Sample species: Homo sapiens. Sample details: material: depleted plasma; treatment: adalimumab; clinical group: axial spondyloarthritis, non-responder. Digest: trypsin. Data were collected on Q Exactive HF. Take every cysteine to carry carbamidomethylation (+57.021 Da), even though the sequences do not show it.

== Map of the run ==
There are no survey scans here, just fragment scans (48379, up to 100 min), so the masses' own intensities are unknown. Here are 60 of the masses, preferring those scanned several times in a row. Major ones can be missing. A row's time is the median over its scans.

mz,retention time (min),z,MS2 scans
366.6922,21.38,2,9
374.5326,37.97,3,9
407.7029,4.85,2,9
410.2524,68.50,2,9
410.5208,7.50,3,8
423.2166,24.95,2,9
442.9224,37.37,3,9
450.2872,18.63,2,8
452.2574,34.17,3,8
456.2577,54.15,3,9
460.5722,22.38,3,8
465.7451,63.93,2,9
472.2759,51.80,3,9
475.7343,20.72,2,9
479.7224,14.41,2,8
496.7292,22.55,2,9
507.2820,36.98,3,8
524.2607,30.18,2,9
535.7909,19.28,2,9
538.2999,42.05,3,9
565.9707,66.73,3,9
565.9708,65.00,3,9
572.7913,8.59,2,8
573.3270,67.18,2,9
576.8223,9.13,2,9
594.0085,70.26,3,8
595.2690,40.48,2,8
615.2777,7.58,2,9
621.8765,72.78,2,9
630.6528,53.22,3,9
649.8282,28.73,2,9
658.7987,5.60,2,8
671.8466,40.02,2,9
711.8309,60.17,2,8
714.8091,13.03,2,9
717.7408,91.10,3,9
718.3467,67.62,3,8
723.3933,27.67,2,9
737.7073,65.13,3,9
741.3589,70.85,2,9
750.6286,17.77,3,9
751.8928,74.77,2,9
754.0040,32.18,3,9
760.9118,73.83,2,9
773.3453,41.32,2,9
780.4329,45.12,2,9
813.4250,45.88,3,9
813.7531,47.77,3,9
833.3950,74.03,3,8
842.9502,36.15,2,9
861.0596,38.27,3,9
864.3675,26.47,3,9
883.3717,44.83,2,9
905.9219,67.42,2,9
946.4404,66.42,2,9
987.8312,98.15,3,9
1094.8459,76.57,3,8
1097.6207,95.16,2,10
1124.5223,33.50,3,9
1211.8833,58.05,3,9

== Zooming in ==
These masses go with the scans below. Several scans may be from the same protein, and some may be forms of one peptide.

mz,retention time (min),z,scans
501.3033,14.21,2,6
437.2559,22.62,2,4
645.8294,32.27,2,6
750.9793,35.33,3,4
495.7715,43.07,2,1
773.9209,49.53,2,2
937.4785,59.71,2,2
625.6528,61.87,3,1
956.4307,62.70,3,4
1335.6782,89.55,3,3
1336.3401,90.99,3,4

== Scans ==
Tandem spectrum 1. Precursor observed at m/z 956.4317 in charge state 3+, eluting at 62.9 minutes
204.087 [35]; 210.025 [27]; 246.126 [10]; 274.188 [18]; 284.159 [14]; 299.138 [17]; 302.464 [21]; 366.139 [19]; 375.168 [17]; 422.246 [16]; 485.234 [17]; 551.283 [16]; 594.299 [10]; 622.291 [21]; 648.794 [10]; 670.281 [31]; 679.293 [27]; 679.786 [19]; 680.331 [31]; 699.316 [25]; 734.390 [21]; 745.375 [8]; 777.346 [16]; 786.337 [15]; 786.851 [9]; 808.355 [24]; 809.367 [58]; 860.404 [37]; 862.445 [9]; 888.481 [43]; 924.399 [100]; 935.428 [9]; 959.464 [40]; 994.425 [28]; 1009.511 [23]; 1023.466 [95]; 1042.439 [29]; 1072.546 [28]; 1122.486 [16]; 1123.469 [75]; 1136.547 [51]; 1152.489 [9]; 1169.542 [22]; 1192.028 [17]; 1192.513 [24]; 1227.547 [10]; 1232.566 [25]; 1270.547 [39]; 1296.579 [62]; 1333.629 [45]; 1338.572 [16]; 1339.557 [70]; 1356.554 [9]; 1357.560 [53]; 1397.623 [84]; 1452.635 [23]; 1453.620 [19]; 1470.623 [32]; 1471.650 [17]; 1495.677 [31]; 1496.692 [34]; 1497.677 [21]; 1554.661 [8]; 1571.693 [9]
Putative peptide: ADVQAHGEGQ[+0.9840]EFSITCLVDEEEM[+15.9949]KK (high, 95%)
Protein: Inter-alpha-trypsin inhibitor heavy chain H1 (ITIH1, P19827)
Fragment matches: 422.246: y(3) +M[+15.9949]KK | 551.283: y(4) +E | 680.331: y(5) +E | 809.367: y(6) +E | 924.399: y(7) +D | 1023.466: y(8) +V | 1136.547: y(9) +L | 1296.579: y(10) +C | 648.794: y(10)(2+) | 1397.623: y(11) +T | 699.316: y(11)(2+) | 1192.028: y(20)(2+) | 1227.547: y(21)(2+) +A | 485.234: b(5) | 622.291: b(6) +H | 808.355: b(8) +GE | 994.425: b(10) +GQ[+0.9840] | 1123.469: b(11) +E | 1270.547: b(12) +F | 1357.560: b(13) +S | 679.293: b(13)(2+) | 1470.623: b(14) +I | 1571.693: b(15) +T | 786.337: b(15)(2+) | 745.375: y(6)-CH4SO | 860.404: y(7)-CH4SO | 959.464: y(8)-CH4SO | 1072.546: y(9)-CH4SO | 1333.629: y(11)-CH4SO | 1339.557: b(13)-H2O | 670.281: b(13)-H2O(2+) | 1452.635: b(14)-H2O | 1453.620: b(14)-NH3 | 1554.661: b(15)-NH3 | 777.346: b(15)-H2O(2+) | 594.299: a(6) | 375.168: int(ITC)

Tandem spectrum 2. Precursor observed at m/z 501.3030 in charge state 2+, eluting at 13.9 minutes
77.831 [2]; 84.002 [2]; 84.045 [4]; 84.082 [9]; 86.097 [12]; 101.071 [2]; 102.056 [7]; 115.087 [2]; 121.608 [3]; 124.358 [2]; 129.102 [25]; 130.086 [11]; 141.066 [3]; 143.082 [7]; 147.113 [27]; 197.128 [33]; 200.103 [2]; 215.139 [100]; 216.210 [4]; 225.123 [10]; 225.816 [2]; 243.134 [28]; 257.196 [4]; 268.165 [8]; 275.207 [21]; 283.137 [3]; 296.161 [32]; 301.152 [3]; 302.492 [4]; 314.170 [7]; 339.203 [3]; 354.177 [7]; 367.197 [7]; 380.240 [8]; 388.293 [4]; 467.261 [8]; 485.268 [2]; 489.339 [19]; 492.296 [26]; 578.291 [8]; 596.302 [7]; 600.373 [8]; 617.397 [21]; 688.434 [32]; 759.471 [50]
Putative peptide: ELAAQTIKK (very high, 99%)
Protein: Inter-alpha-trypsin inhibitor heavy chain H1 (ITIH1, P19827)
Fragment matches: 147.113: y(1) +K | 275.207: y(2) +K | 388.293: y(3) +I | 489.339: y(4) +T | 617.397: y(5) +Q | 688.434: y(6) +A | 759.471: y(7) +A | 380.240: y(7)(2+) | 243.134: b(2) +EL | 314.170: b(3) +A | 129.102: y(1)-H2O | 130.086: y(1)-NH3 | 257.196: y(2)-H2O | 600.373: y(5)-NH3 | 225.123: b(2)-H2O | 296.161: b(3)-H2O | 367.197: b(4)-H2O | 596.302: b(6)-H2O | 102.056: a(1) | 215.139: a(2) | 492.296: prec-H2O(2+) | 115.087: int(AA-CO) | 143.082: int(AA) | 200.103: int(AQ) | 283.137: int(AQT-H2O) | 301.152: int(AQT) | 84.045: immonium E-H2O | 84.082: immonium K-NH3 | 86.097: immonium L/I | 101.071: immonium Q

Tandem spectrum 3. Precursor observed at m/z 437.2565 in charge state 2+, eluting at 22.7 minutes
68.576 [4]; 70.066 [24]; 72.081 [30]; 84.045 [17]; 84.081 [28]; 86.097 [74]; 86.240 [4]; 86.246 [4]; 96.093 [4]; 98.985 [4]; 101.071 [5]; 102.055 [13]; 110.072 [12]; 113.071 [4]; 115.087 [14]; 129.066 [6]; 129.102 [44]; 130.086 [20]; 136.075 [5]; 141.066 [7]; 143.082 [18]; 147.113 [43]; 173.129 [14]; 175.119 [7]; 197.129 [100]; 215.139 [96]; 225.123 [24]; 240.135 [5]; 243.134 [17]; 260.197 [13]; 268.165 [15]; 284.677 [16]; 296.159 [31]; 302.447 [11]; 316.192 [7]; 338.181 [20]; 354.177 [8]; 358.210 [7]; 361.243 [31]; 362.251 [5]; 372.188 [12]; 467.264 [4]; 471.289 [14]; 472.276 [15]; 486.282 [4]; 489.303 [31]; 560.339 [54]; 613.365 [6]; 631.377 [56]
Against scan 2, this peptide measures about 128.09 Da lighter. Shared peaks include scan 2's b(2) and y(1). Moved by the same mass: scan 2's y(3) to 260.197 (y(2) here), y(4) to 361.243 (y(3) here), y(5) to 489.303 (y(4) here), y(6) to 560.339 (y(5) here), y(7) to 631.377 (y(6) here).
Putative peptide: ELAAQTIK (high, 95%)
Protein: Inter-alpha-trypsin inhibitor heavy chain H1 (ITIH1, P19827)
Fragment matches: 147.113: y(1) +K | 260.197: y(2) +I | 361.243: y(3) +T | 489.303: y(4) +Q | 560.339: y(5) +A | 631.377: y(6) +A | 316.192: y(6)(2+) | 243.134: b(2) +EL | 129.102: y(1)-H2O | 130.086: y(1)-NH3 | 471.289: y(4)-H2O | 472.276: y(4)-NH3 | 613.365: y(6)-H2O | 225.123: b(2)-H2O | 296.159: b(3)-H2O | 102.055: a(1) | 215.139: a(2) | 115.087: int(AA-CO) | 143.082: int(AA) | 372.188: int(AAQT) | 84.045: immonium E-H2O | 84.081: immonium K-NH3 | 86.097: immonium L/I | 101.071: immonium Q

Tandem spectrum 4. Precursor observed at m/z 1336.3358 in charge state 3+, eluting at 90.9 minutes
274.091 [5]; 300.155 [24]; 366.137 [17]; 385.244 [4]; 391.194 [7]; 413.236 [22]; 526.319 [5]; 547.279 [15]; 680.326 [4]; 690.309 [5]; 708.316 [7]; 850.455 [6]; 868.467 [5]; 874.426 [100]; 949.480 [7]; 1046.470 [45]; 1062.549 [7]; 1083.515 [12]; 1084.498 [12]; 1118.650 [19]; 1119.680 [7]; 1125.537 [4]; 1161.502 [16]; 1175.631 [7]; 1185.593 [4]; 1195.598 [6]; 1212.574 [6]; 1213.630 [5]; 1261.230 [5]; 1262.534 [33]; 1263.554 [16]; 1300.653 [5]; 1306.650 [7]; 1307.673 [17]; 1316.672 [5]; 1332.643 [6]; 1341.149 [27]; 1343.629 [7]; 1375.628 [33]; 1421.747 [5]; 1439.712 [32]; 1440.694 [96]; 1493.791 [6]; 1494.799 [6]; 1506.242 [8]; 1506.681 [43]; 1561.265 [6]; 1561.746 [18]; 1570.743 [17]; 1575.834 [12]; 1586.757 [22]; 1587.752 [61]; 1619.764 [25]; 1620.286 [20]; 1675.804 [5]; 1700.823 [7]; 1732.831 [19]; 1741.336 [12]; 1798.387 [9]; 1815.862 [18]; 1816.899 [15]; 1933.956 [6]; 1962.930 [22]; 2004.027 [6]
Putative peptide: GIEILNQVQ[+0.9840]ESLPELSN[+0.9840]HASILIMLTDGDPTEGVTDR (moderate, 65%); else GIEILNQ[+0.9840]VQ[+0.9840]ESLPELSNHASILIMLTDGDPTEGVTDR (very low, 5%); else GIEILN[+0.9840]QVQ[+0.9840]ESLPELSNHASILIMLTDGDPTEGVTDR (very low, 5%); else another sequence or form (very low, 25%)
Protein: Inter-alpha-trypsin inhibitor heavy chain H1 (ITIH1, P19827), if the peptide is right
Fragment matches, taking the likeliest candidate: 391.194: y(3) +TDR | 547.279: y(5) +GV | 874.426: y(8) +PTE | 1046.470: y(10) +GD | 1161.502: y(11) +D | 1262.534: y(12) +T | 1375.628: y(13) +L | 1506.681: y(14) +M | 1619.764: y(15) +I | 1732.831: y(16) +L | 1506.242: y(28)(2+) | 1570.743: y(29)(2+) +Q[+0.9840] | 1620.286: y(30)(2+) +V | 1741.336: y(32)(2+) +NQ | 300.155: b(3) +GIE | 413.236: b(4) +I | 526.319: b(5) +L | 2004.027: b(18) | 1316.672: b(24)(2+) | 1332.643: y(25)-H2O(2+) | 1561.746: y(29)-H2O(2+) | 1675.804: y(31)-NH3(2+) | 850.455: b(8)-NH3 | 1195.598: b(11)-NH3 | 1307.673: b(12)-H2O | 1185.593: b(22)-H2O(2+) | 385.244: a(4)

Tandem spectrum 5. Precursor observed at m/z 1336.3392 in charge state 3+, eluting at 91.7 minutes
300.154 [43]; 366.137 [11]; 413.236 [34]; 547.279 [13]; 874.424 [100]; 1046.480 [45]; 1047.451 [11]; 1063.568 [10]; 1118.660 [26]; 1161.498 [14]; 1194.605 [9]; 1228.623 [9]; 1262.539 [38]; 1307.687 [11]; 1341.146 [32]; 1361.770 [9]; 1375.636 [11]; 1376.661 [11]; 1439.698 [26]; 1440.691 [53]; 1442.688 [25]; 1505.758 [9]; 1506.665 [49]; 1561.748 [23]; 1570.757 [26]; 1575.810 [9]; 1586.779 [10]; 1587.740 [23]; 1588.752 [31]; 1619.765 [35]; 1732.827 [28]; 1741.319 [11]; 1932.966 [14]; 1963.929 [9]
Putative peptide: GIEILN[+0.9840]QVQESLPELSNHASILIMLTDGDPTEGVTDR isolated at M+1 (moderate, 70%); else GIEILNQVQ[+0.9840]ESLPELSNHASILIMLTDGDPTEGVTDR isolated at M+1 (very low, 15%); else another sequence or form (very low, 15%)
Protein: Inter-alpha-trypsin inhibitor heavy chain H1 (ITIH1, P19827)
Fragment matches, taking the likeliest candidate: 547.279: y(5) | 874.424: y(8) +PTE | 1046.480: y(10) +GD | 1161.498: y(11) +D | 1262.539: y(12) +T | 1375.636: y(13) +L | 1506.665: y(14) +M | 1619.765: y(15) +I | 1732.827: y(16) +L | 1932.966: y(18) +SI | 1341.146: y(25)(2+) | 1505.758: y(28)(2+) +ESL | 300.154: b(3) +GIE | 413.236: b(4) +I | 1194.605: b(11)-H2O | 1307.687: b(12)-H2O

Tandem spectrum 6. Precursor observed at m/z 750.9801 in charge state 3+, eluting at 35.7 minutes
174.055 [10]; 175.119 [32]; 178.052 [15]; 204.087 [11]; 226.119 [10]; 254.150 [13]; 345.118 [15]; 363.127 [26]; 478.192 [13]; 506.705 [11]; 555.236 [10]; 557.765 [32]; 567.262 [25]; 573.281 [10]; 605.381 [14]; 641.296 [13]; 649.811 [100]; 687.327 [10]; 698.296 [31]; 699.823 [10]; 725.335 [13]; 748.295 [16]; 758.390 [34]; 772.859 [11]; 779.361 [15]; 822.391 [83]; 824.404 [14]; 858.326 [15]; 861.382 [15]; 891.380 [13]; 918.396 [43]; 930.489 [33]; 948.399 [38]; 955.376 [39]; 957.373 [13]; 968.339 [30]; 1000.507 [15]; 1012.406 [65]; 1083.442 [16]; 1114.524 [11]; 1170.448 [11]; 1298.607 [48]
Putative peptide: KEDSCQLGYSAGPCMGM[+15.9949]TSR (very high, 98%)
Protein: Protein AMBP (AMBP, P02760)
Fragment matches: 175.119: y(1) +R | 567.262: y(5) | 698.296: y(6) +M | 858.326: y(7) +C | 955.376: y(8) +P | 478.192: y(8)(2+) | 1012.406: y(9) +G | 506.705: y(9)(2+) | 1083.442: y(10) +A | 1170.448: y(11) +S | 748.295: b(6) | 861.382: b(7) +L | 918.396: b(8) +G | 891.380: y(8)-CH4SO | 948.399: y(9)-CH4SO | 226.119: int(AGP)

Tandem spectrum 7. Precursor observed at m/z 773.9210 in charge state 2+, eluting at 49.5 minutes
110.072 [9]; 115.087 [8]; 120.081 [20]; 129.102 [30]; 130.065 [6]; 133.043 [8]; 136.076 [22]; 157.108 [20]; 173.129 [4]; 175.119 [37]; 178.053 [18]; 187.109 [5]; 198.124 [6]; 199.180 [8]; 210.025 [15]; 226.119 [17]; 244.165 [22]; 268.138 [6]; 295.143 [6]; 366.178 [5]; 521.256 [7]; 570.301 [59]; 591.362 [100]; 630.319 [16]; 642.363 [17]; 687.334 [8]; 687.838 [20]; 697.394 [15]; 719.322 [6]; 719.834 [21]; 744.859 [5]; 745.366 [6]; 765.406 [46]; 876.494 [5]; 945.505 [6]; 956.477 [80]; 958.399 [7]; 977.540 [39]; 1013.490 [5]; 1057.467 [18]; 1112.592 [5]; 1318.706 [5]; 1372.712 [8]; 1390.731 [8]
Putative peptide: RQAVDTAVDGVFIR (very high, 99%)
Protein: Inter-alpha-trypsin inhibitor heavy chain H1 (ITIH1, P19827)
Fragment matches: 175.119: y(1) +R | 591.362: y(5) | 876.494: y(8) +AVD | 977.540: y(9) +T | 1390.731: y(13) | 570.301: b(5) | 956.477: b(9) | 1013.490: b(10) +G | 630.319: b(12)(2+) +VF | 1372.712: b(13) +I | 157.108: y(1)-H2O | 268.138: b(2)-NH3 | 765.406: prec-NH3(2+) | 120.081: immonium F

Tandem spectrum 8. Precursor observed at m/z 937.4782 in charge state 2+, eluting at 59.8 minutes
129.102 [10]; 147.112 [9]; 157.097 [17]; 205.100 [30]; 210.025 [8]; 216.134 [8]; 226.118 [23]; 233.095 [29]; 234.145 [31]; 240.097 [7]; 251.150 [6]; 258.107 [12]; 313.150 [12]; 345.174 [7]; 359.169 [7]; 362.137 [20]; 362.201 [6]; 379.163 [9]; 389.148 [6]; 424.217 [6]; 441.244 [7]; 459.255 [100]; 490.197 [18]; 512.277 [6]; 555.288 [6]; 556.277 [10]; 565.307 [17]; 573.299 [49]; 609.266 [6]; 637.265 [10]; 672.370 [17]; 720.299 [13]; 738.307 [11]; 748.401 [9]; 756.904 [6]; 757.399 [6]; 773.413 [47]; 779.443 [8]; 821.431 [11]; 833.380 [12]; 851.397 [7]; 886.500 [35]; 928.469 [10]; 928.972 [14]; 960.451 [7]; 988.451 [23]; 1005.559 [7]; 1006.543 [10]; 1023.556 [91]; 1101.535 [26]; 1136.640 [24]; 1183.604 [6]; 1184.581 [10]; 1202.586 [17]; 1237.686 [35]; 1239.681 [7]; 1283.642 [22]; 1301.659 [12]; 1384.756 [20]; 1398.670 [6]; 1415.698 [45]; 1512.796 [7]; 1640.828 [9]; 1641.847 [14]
Putative peptide: TMEQFTIHLTVNPQSK (very high, 99%)
Protein: Inter-alpha-trypsin inhibitor heavy chain H1 (ITIH1, P19827)
Fragment matches: 147.112: y(1) +K | 234.145: y(2) +S | 362.201: y(3) +Q | 459.255: y(4) +P | 573.299: y(5) +N | 672.370: y(6) +V | 773.413: y(7) +T | 886.500: y(8) +L | 1023.556: y(9) +H | 512.277: y(9)(2+) | 1136.640: y(10) +I | 1237.686: y(11) +T | 1384.756: y(12) +F | 1512.796: y(13) +Q | 756.904: y(13)(2+) | 1641.847: y(14) +E | 821.431: y(14)(2+) | 233.095: b(2) +TM | 362.137: b(3) +E | 490.197: b(4) +Q | 637.265: b(5) +F | 738.307: b(6) +T | 851.397: b(7) +I | 988.451: b(8) +H | 1101.535: b(9) +L | 1202.586: b(10) +T | 1301.659: b(11) +V | 1415.698: b(12) +N | 1640.828: b(14) +PQ | 129.102: y(1)-H2O | 216.134: y(2)-H2O | 345.174: y(3)-NH3 | 441.244: y(4)-H2O | 555.288: y(5)-H2O | 556.277: y(5)-NH3 | 1005.559: y(9)-H2O | 1006.543: y(9)-NH3 | 748.401: y(13)-NH3(2+) | 720.299: b(6)-H2O | 833.380: b(7)-H2O | 1184.581: b(10)-H2O | 1283.642: b(11)-H2O | 1398.670: b(12)-NH3 | 205.100: a(2) | 609.266: a(5) | 928.469: prec-H2O(2+) | 928.972: prec-NH3(2+) | 226.118: int(PQ) | 240.097: int(EQ-H2O) | 251.150: int(IH) | 258.107: int(EQ) | 313.150: int(PQS) | 389.148: int(MEQ) | 757.399: y(13)(2+) 13C

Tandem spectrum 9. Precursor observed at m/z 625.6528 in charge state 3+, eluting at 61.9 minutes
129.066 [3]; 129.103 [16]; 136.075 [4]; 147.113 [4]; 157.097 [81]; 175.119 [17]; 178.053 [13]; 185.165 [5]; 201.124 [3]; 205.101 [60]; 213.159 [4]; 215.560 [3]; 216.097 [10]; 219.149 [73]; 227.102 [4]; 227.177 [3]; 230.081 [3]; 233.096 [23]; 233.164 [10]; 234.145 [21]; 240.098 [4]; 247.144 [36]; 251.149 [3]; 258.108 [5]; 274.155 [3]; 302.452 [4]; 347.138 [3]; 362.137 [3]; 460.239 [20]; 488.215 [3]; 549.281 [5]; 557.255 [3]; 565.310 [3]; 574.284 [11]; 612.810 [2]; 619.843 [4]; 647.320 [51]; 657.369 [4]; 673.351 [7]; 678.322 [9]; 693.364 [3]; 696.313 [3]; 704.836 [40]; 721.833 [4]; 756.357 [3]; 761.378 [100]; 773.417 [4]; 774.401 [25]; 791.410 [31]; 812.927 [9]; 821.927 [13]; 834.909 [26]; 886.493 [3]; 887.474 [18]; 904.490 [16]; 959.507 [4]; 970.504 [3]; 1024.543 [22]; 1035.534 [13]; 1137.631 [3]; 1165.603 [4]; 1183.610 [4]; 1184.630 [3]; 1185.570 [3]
Compared with scan 8, the neutral mass is about 0.99 Da heavier. The peaks in common include scan 8's b(2), b(3), y(1) and y(2). Moved by the same mass: scan 8's y(4) to 460.239, y(5) to 574.284, y(6) to 673.351, y(7) to 774.401, y(9) to 1024.543.
Putative peptide: TMEQFTIHLTVNPQ[+0.9840]SK (very high, 98%)
Protein: Inter-alpha-trypsin inhibitor heavy chain H1 (ITIH1, P19827)
Fragment matches: 147.113: y(1) +K | 234.145: y(2) +S | 460.239: y(4) +PQ[+0.9840] | 574.284: y(5) +N | 673.351: y(6) +V | 774.401: y(7) +T | 887.474: y(8) +L | 1024.543: y(9) +H | 1137.631: y(10) +I | 619.843: y(11)(2+) +T | 821.927: y(14)(2+) +EQF | 233.096: b(2) +TM | 362.137: b(3) +E | 129.103: y(1)-H2O | 557.255: y(5)-NH3 | 812.927: y(14)-H2O(2+) | 1185.570: b(10)-NH3 | 205.101: a(2)

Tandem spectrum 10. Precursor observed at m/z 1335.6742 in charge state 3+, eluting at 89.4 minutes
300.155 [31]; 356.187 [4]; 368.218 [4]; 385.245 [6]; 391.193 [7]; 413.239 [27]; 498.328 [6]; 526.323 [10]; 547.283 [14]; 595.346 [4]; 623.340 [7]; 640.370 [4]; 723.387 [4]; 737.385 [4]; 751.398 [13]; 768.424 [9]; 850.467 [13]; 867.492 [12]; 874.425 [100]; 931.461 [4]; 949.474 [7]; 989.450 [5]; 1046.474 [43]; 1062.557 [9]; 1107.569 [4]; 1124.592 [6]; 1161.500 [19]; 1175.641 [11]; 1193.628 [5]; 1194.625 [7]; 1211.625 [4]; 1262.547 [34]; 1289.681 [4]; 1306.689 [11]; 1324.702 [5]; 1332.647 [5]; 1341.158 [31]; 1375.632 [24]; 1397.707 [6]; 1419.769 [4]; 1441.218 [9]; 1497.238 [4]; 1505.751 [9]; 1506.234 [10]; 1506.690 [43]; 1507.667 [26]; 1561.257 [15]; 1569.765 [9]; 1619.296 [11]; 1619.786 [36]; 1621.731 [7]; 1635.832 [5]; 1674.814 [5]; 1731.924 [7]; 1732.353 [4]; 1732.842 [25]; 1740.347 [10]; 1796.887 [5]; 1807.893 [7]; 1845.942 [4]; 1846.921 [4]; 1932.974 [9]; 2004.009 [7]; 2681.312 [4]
Putative peptide: GIEILNQVQESLPELSNHASILIMLTDGDPTEGVTDR (very high, 99%)
Protein: Inter-alpha-trypsin inhibitor heavy chain H1 (ITIH1, P19827)
Fragment matches: 391.193: y(3) +TDR | 547.283: y(5) +GV | 874.425: y(8) +PTE | 989.450: y(9) +D | 1046.474: y(10) +G | 1161.500: y(11) +D | 1262.547: y(12) +T | 1375.632: y(13) +L | 1732.842: y(16) +LIM | 1845.942: y(17) +I | 1932.974: y(18) +S | 2004.009: y(19) +A | 2681.312: y(25) | 1341.158: y(25)(2+) | 1397.707: y(26)(2+) +L | 1441.218: y(27)(2+) +S | 1505.751: y(28)(2+) +E | 1569.765: y(29)(2+) +Q | 1619.296: y(30)(2+) +V | 1740.347: y(32)(2+) +NQ | 1796.887: y(33)(2+) +L | 300.155: b(3) +GIE | 413.239: b(4) +I | 526.323: b(5) +L | 640.370: b(6) +N | 768.424: b(7) +Q | 867.492: b(8) +V | 1124.592: b(10) +QE | 1211.625: b(11) +S | 1324.702: b(12) +L | 1193.628: b(22)(2+) | 1332.647: y(25)-NH3(2+) | 1561.257: y(29)-NH3(2+) | 1674.814: y(31)-NH3(2+) | 623.340: b(6)-NH3 | 751.398: b(7)-NH3 | 850.467: b(8)-NH3 | 1107.569: b(10)-NH3 | 1306.689: b(12)-H2O | 385.245: a(4) | 498.328: a(5) | 1619.786: y(30)(2+) 13C

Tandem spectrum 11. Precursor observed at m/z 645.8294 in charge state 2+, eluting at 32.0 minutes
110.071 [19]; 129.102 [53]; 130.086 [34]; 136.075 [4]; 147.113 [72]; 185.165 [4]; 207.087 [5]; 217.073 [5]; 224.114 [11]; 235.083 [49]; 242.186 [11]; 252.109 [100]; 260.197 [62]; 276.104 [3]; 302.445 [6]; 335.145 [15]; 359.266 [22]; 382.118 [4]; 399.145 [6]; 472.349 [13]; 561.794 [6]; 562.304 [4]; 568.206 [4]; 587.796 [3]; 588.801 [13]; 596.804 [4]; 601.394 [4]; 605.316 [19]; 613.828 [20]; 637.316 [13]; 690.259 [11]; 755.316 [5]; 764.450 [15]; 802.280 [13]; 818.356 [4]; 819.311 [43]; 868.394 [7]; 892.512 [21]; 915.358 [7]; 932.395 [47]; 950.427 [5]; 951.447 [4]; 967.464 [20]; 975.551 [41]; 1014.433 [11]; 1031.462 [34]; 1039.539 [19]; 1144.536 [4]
Putative peptide: NHM[+15.9949]QYEIVIK (very high, 99%)
Protein: Inter-alpha-trypsin inhibitor heavy chain H1 (ITIH1, P19827)
Fragment matches: 147.113: y(1) +K | 260.197: y(2) +I | 359.266: y(3) +V | 472.349: y(4) +I | 601.394: y(5) +E | 764.450: y(6) +Y | 892.512: y(7) +Q | 1039.539: y(8) +M[+15.9949] | 588.801: y(9)(2+) +H | 252.109: b(2) +NH | 399.145: b(3) +M[+15.9949] | 690.259: b(5) +QY | 819.311: b(6) +E | 932.395: b(7) +I | 1031.462: b(8) +V | 1144.536: b(9) +I | 129.102: y(1)-H2O | 130.086: y(1)-NH3 | 242.186: y(2)-H2O | 975.551: y(8)-CH4SO | 235.083: b(2)-NH3 | 335.145: b(3)-CH4SO | 382.118: b(3)-NH3 | 802.280: b(6)-NH3 | 868.394: b(7)-CH4SO | 915.358: b(7)-NH3 | 967.464: b(8)-CH4SO | 1014.433: b(8)-NH3 | 224.114: a(2) | 613.828: prec-CH4SO(2+) | 637.316: prec-NH3(2+) | 568.206: int(M[+15.9949]QYE) | 110.071: immonium H | 136.075: immonium Y

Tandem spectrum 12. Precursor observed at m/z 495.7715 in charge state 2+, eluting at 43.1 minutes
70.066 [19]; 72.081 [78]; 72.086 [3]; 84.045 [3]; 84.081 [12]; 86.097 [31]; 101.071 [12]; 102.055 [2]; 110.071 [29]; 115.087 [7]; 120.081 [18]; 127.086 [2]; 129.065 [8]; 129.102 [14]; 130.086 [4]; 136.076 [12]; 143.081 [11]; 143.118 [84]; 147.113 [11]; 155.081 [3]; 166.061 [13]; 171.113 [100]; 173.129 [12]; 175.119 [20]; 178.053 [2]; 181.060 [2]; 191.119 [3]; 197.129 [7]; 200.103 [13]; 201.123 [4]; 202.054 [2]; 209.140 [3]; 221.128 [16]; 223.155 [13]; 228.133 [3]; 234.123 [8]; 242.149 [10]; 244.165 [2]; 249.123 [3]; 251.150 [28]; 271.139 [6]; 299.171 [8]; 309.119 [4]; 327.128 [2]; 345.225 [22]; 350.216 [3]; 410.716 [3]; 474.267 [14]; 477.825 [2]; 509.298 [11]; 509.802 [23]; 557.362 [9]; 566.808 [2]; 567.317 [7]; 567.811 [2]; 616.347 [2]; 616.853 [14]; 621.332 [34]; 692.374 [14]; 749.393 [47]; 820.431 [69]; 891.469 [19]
Putative peptide: VAAGAFQ[+0.9840]GLR (very high, 99%)
Protein: Leucine-rich alpha-2-glycoprotein (LRG1, P02750)
Fragment matches: 175.119: y(1) +R | 345.225: y(3) +GL | 474.267: y(4) +Q[+0.9840] | 621.332: y(5) +F | 692.374: y(6) +A | 749.393: y(7) +G | 820.431: y(8) +A | 410.716: y(8)(2+) | 891.469: y(9) +A | 171.113: b(2) +VA | 242.149: b(3) +A | 299.171: b(4) +G | 143.118: a(2) | 101.071: int(AG-CO) | 115.087: int(AA-CO) | 129.065: int(AG) | 143.081: int(AA) | 200.103: int(AAG) | 271.139: int(AAGA) | 72.081: immonium V | 86.097: immonium L/I | 120.081: immonium F

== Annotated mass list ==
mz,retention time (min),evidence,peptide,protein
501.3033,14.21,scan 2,ELAAQTIKK,ITIH1
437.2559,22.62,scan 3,ELAAQTIK,ITIH1
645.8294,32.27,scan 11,NHM[+15.9949]QYEIVIK,ITIH1
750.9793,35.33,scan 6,KEDSCQLGYSAGPCMGM[+15.9949]TSR,AMBP
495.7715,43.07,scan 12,VAAGAFQ[+0.9840]GLR,LRG1
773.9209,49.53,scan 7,RQAVDTAVDGVFIR,ITIH1
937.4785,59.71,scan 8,TMEQFTIHLTVNPQSK,ITIH1
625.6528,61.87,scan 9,TMEQFTIHLTVNPQ[+0.9840]SK,ITIH1
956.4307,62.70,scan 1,ADVQAHGEGQ[+0.9840]EFSITCLVDEEEM[+15.9949]KK,ITIH1
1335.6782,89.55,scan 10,GIEILNQVQESLPELSNHASILIMLTDGDPTEGVTDR,ITIH1
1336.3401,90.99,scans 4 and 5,GIEILN[+0.9840]QVQESLPELSNHASILIMLTDGDPTEGVTDR isolated at M+1 (uncertain),ITIH1

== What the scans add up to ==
- Scans 1, 2, 3, 5, 7, 8, 9, 10 and 11: 7 peptides of Inter-alpha-trypsin inhibitor heavy chain H1 (ITIH1, P19827). These scans cover residues 41-54, 142-157, 171-180, 215-223, 377-413 and 525-549 of its 911 residues. Scan 4 may belong here too.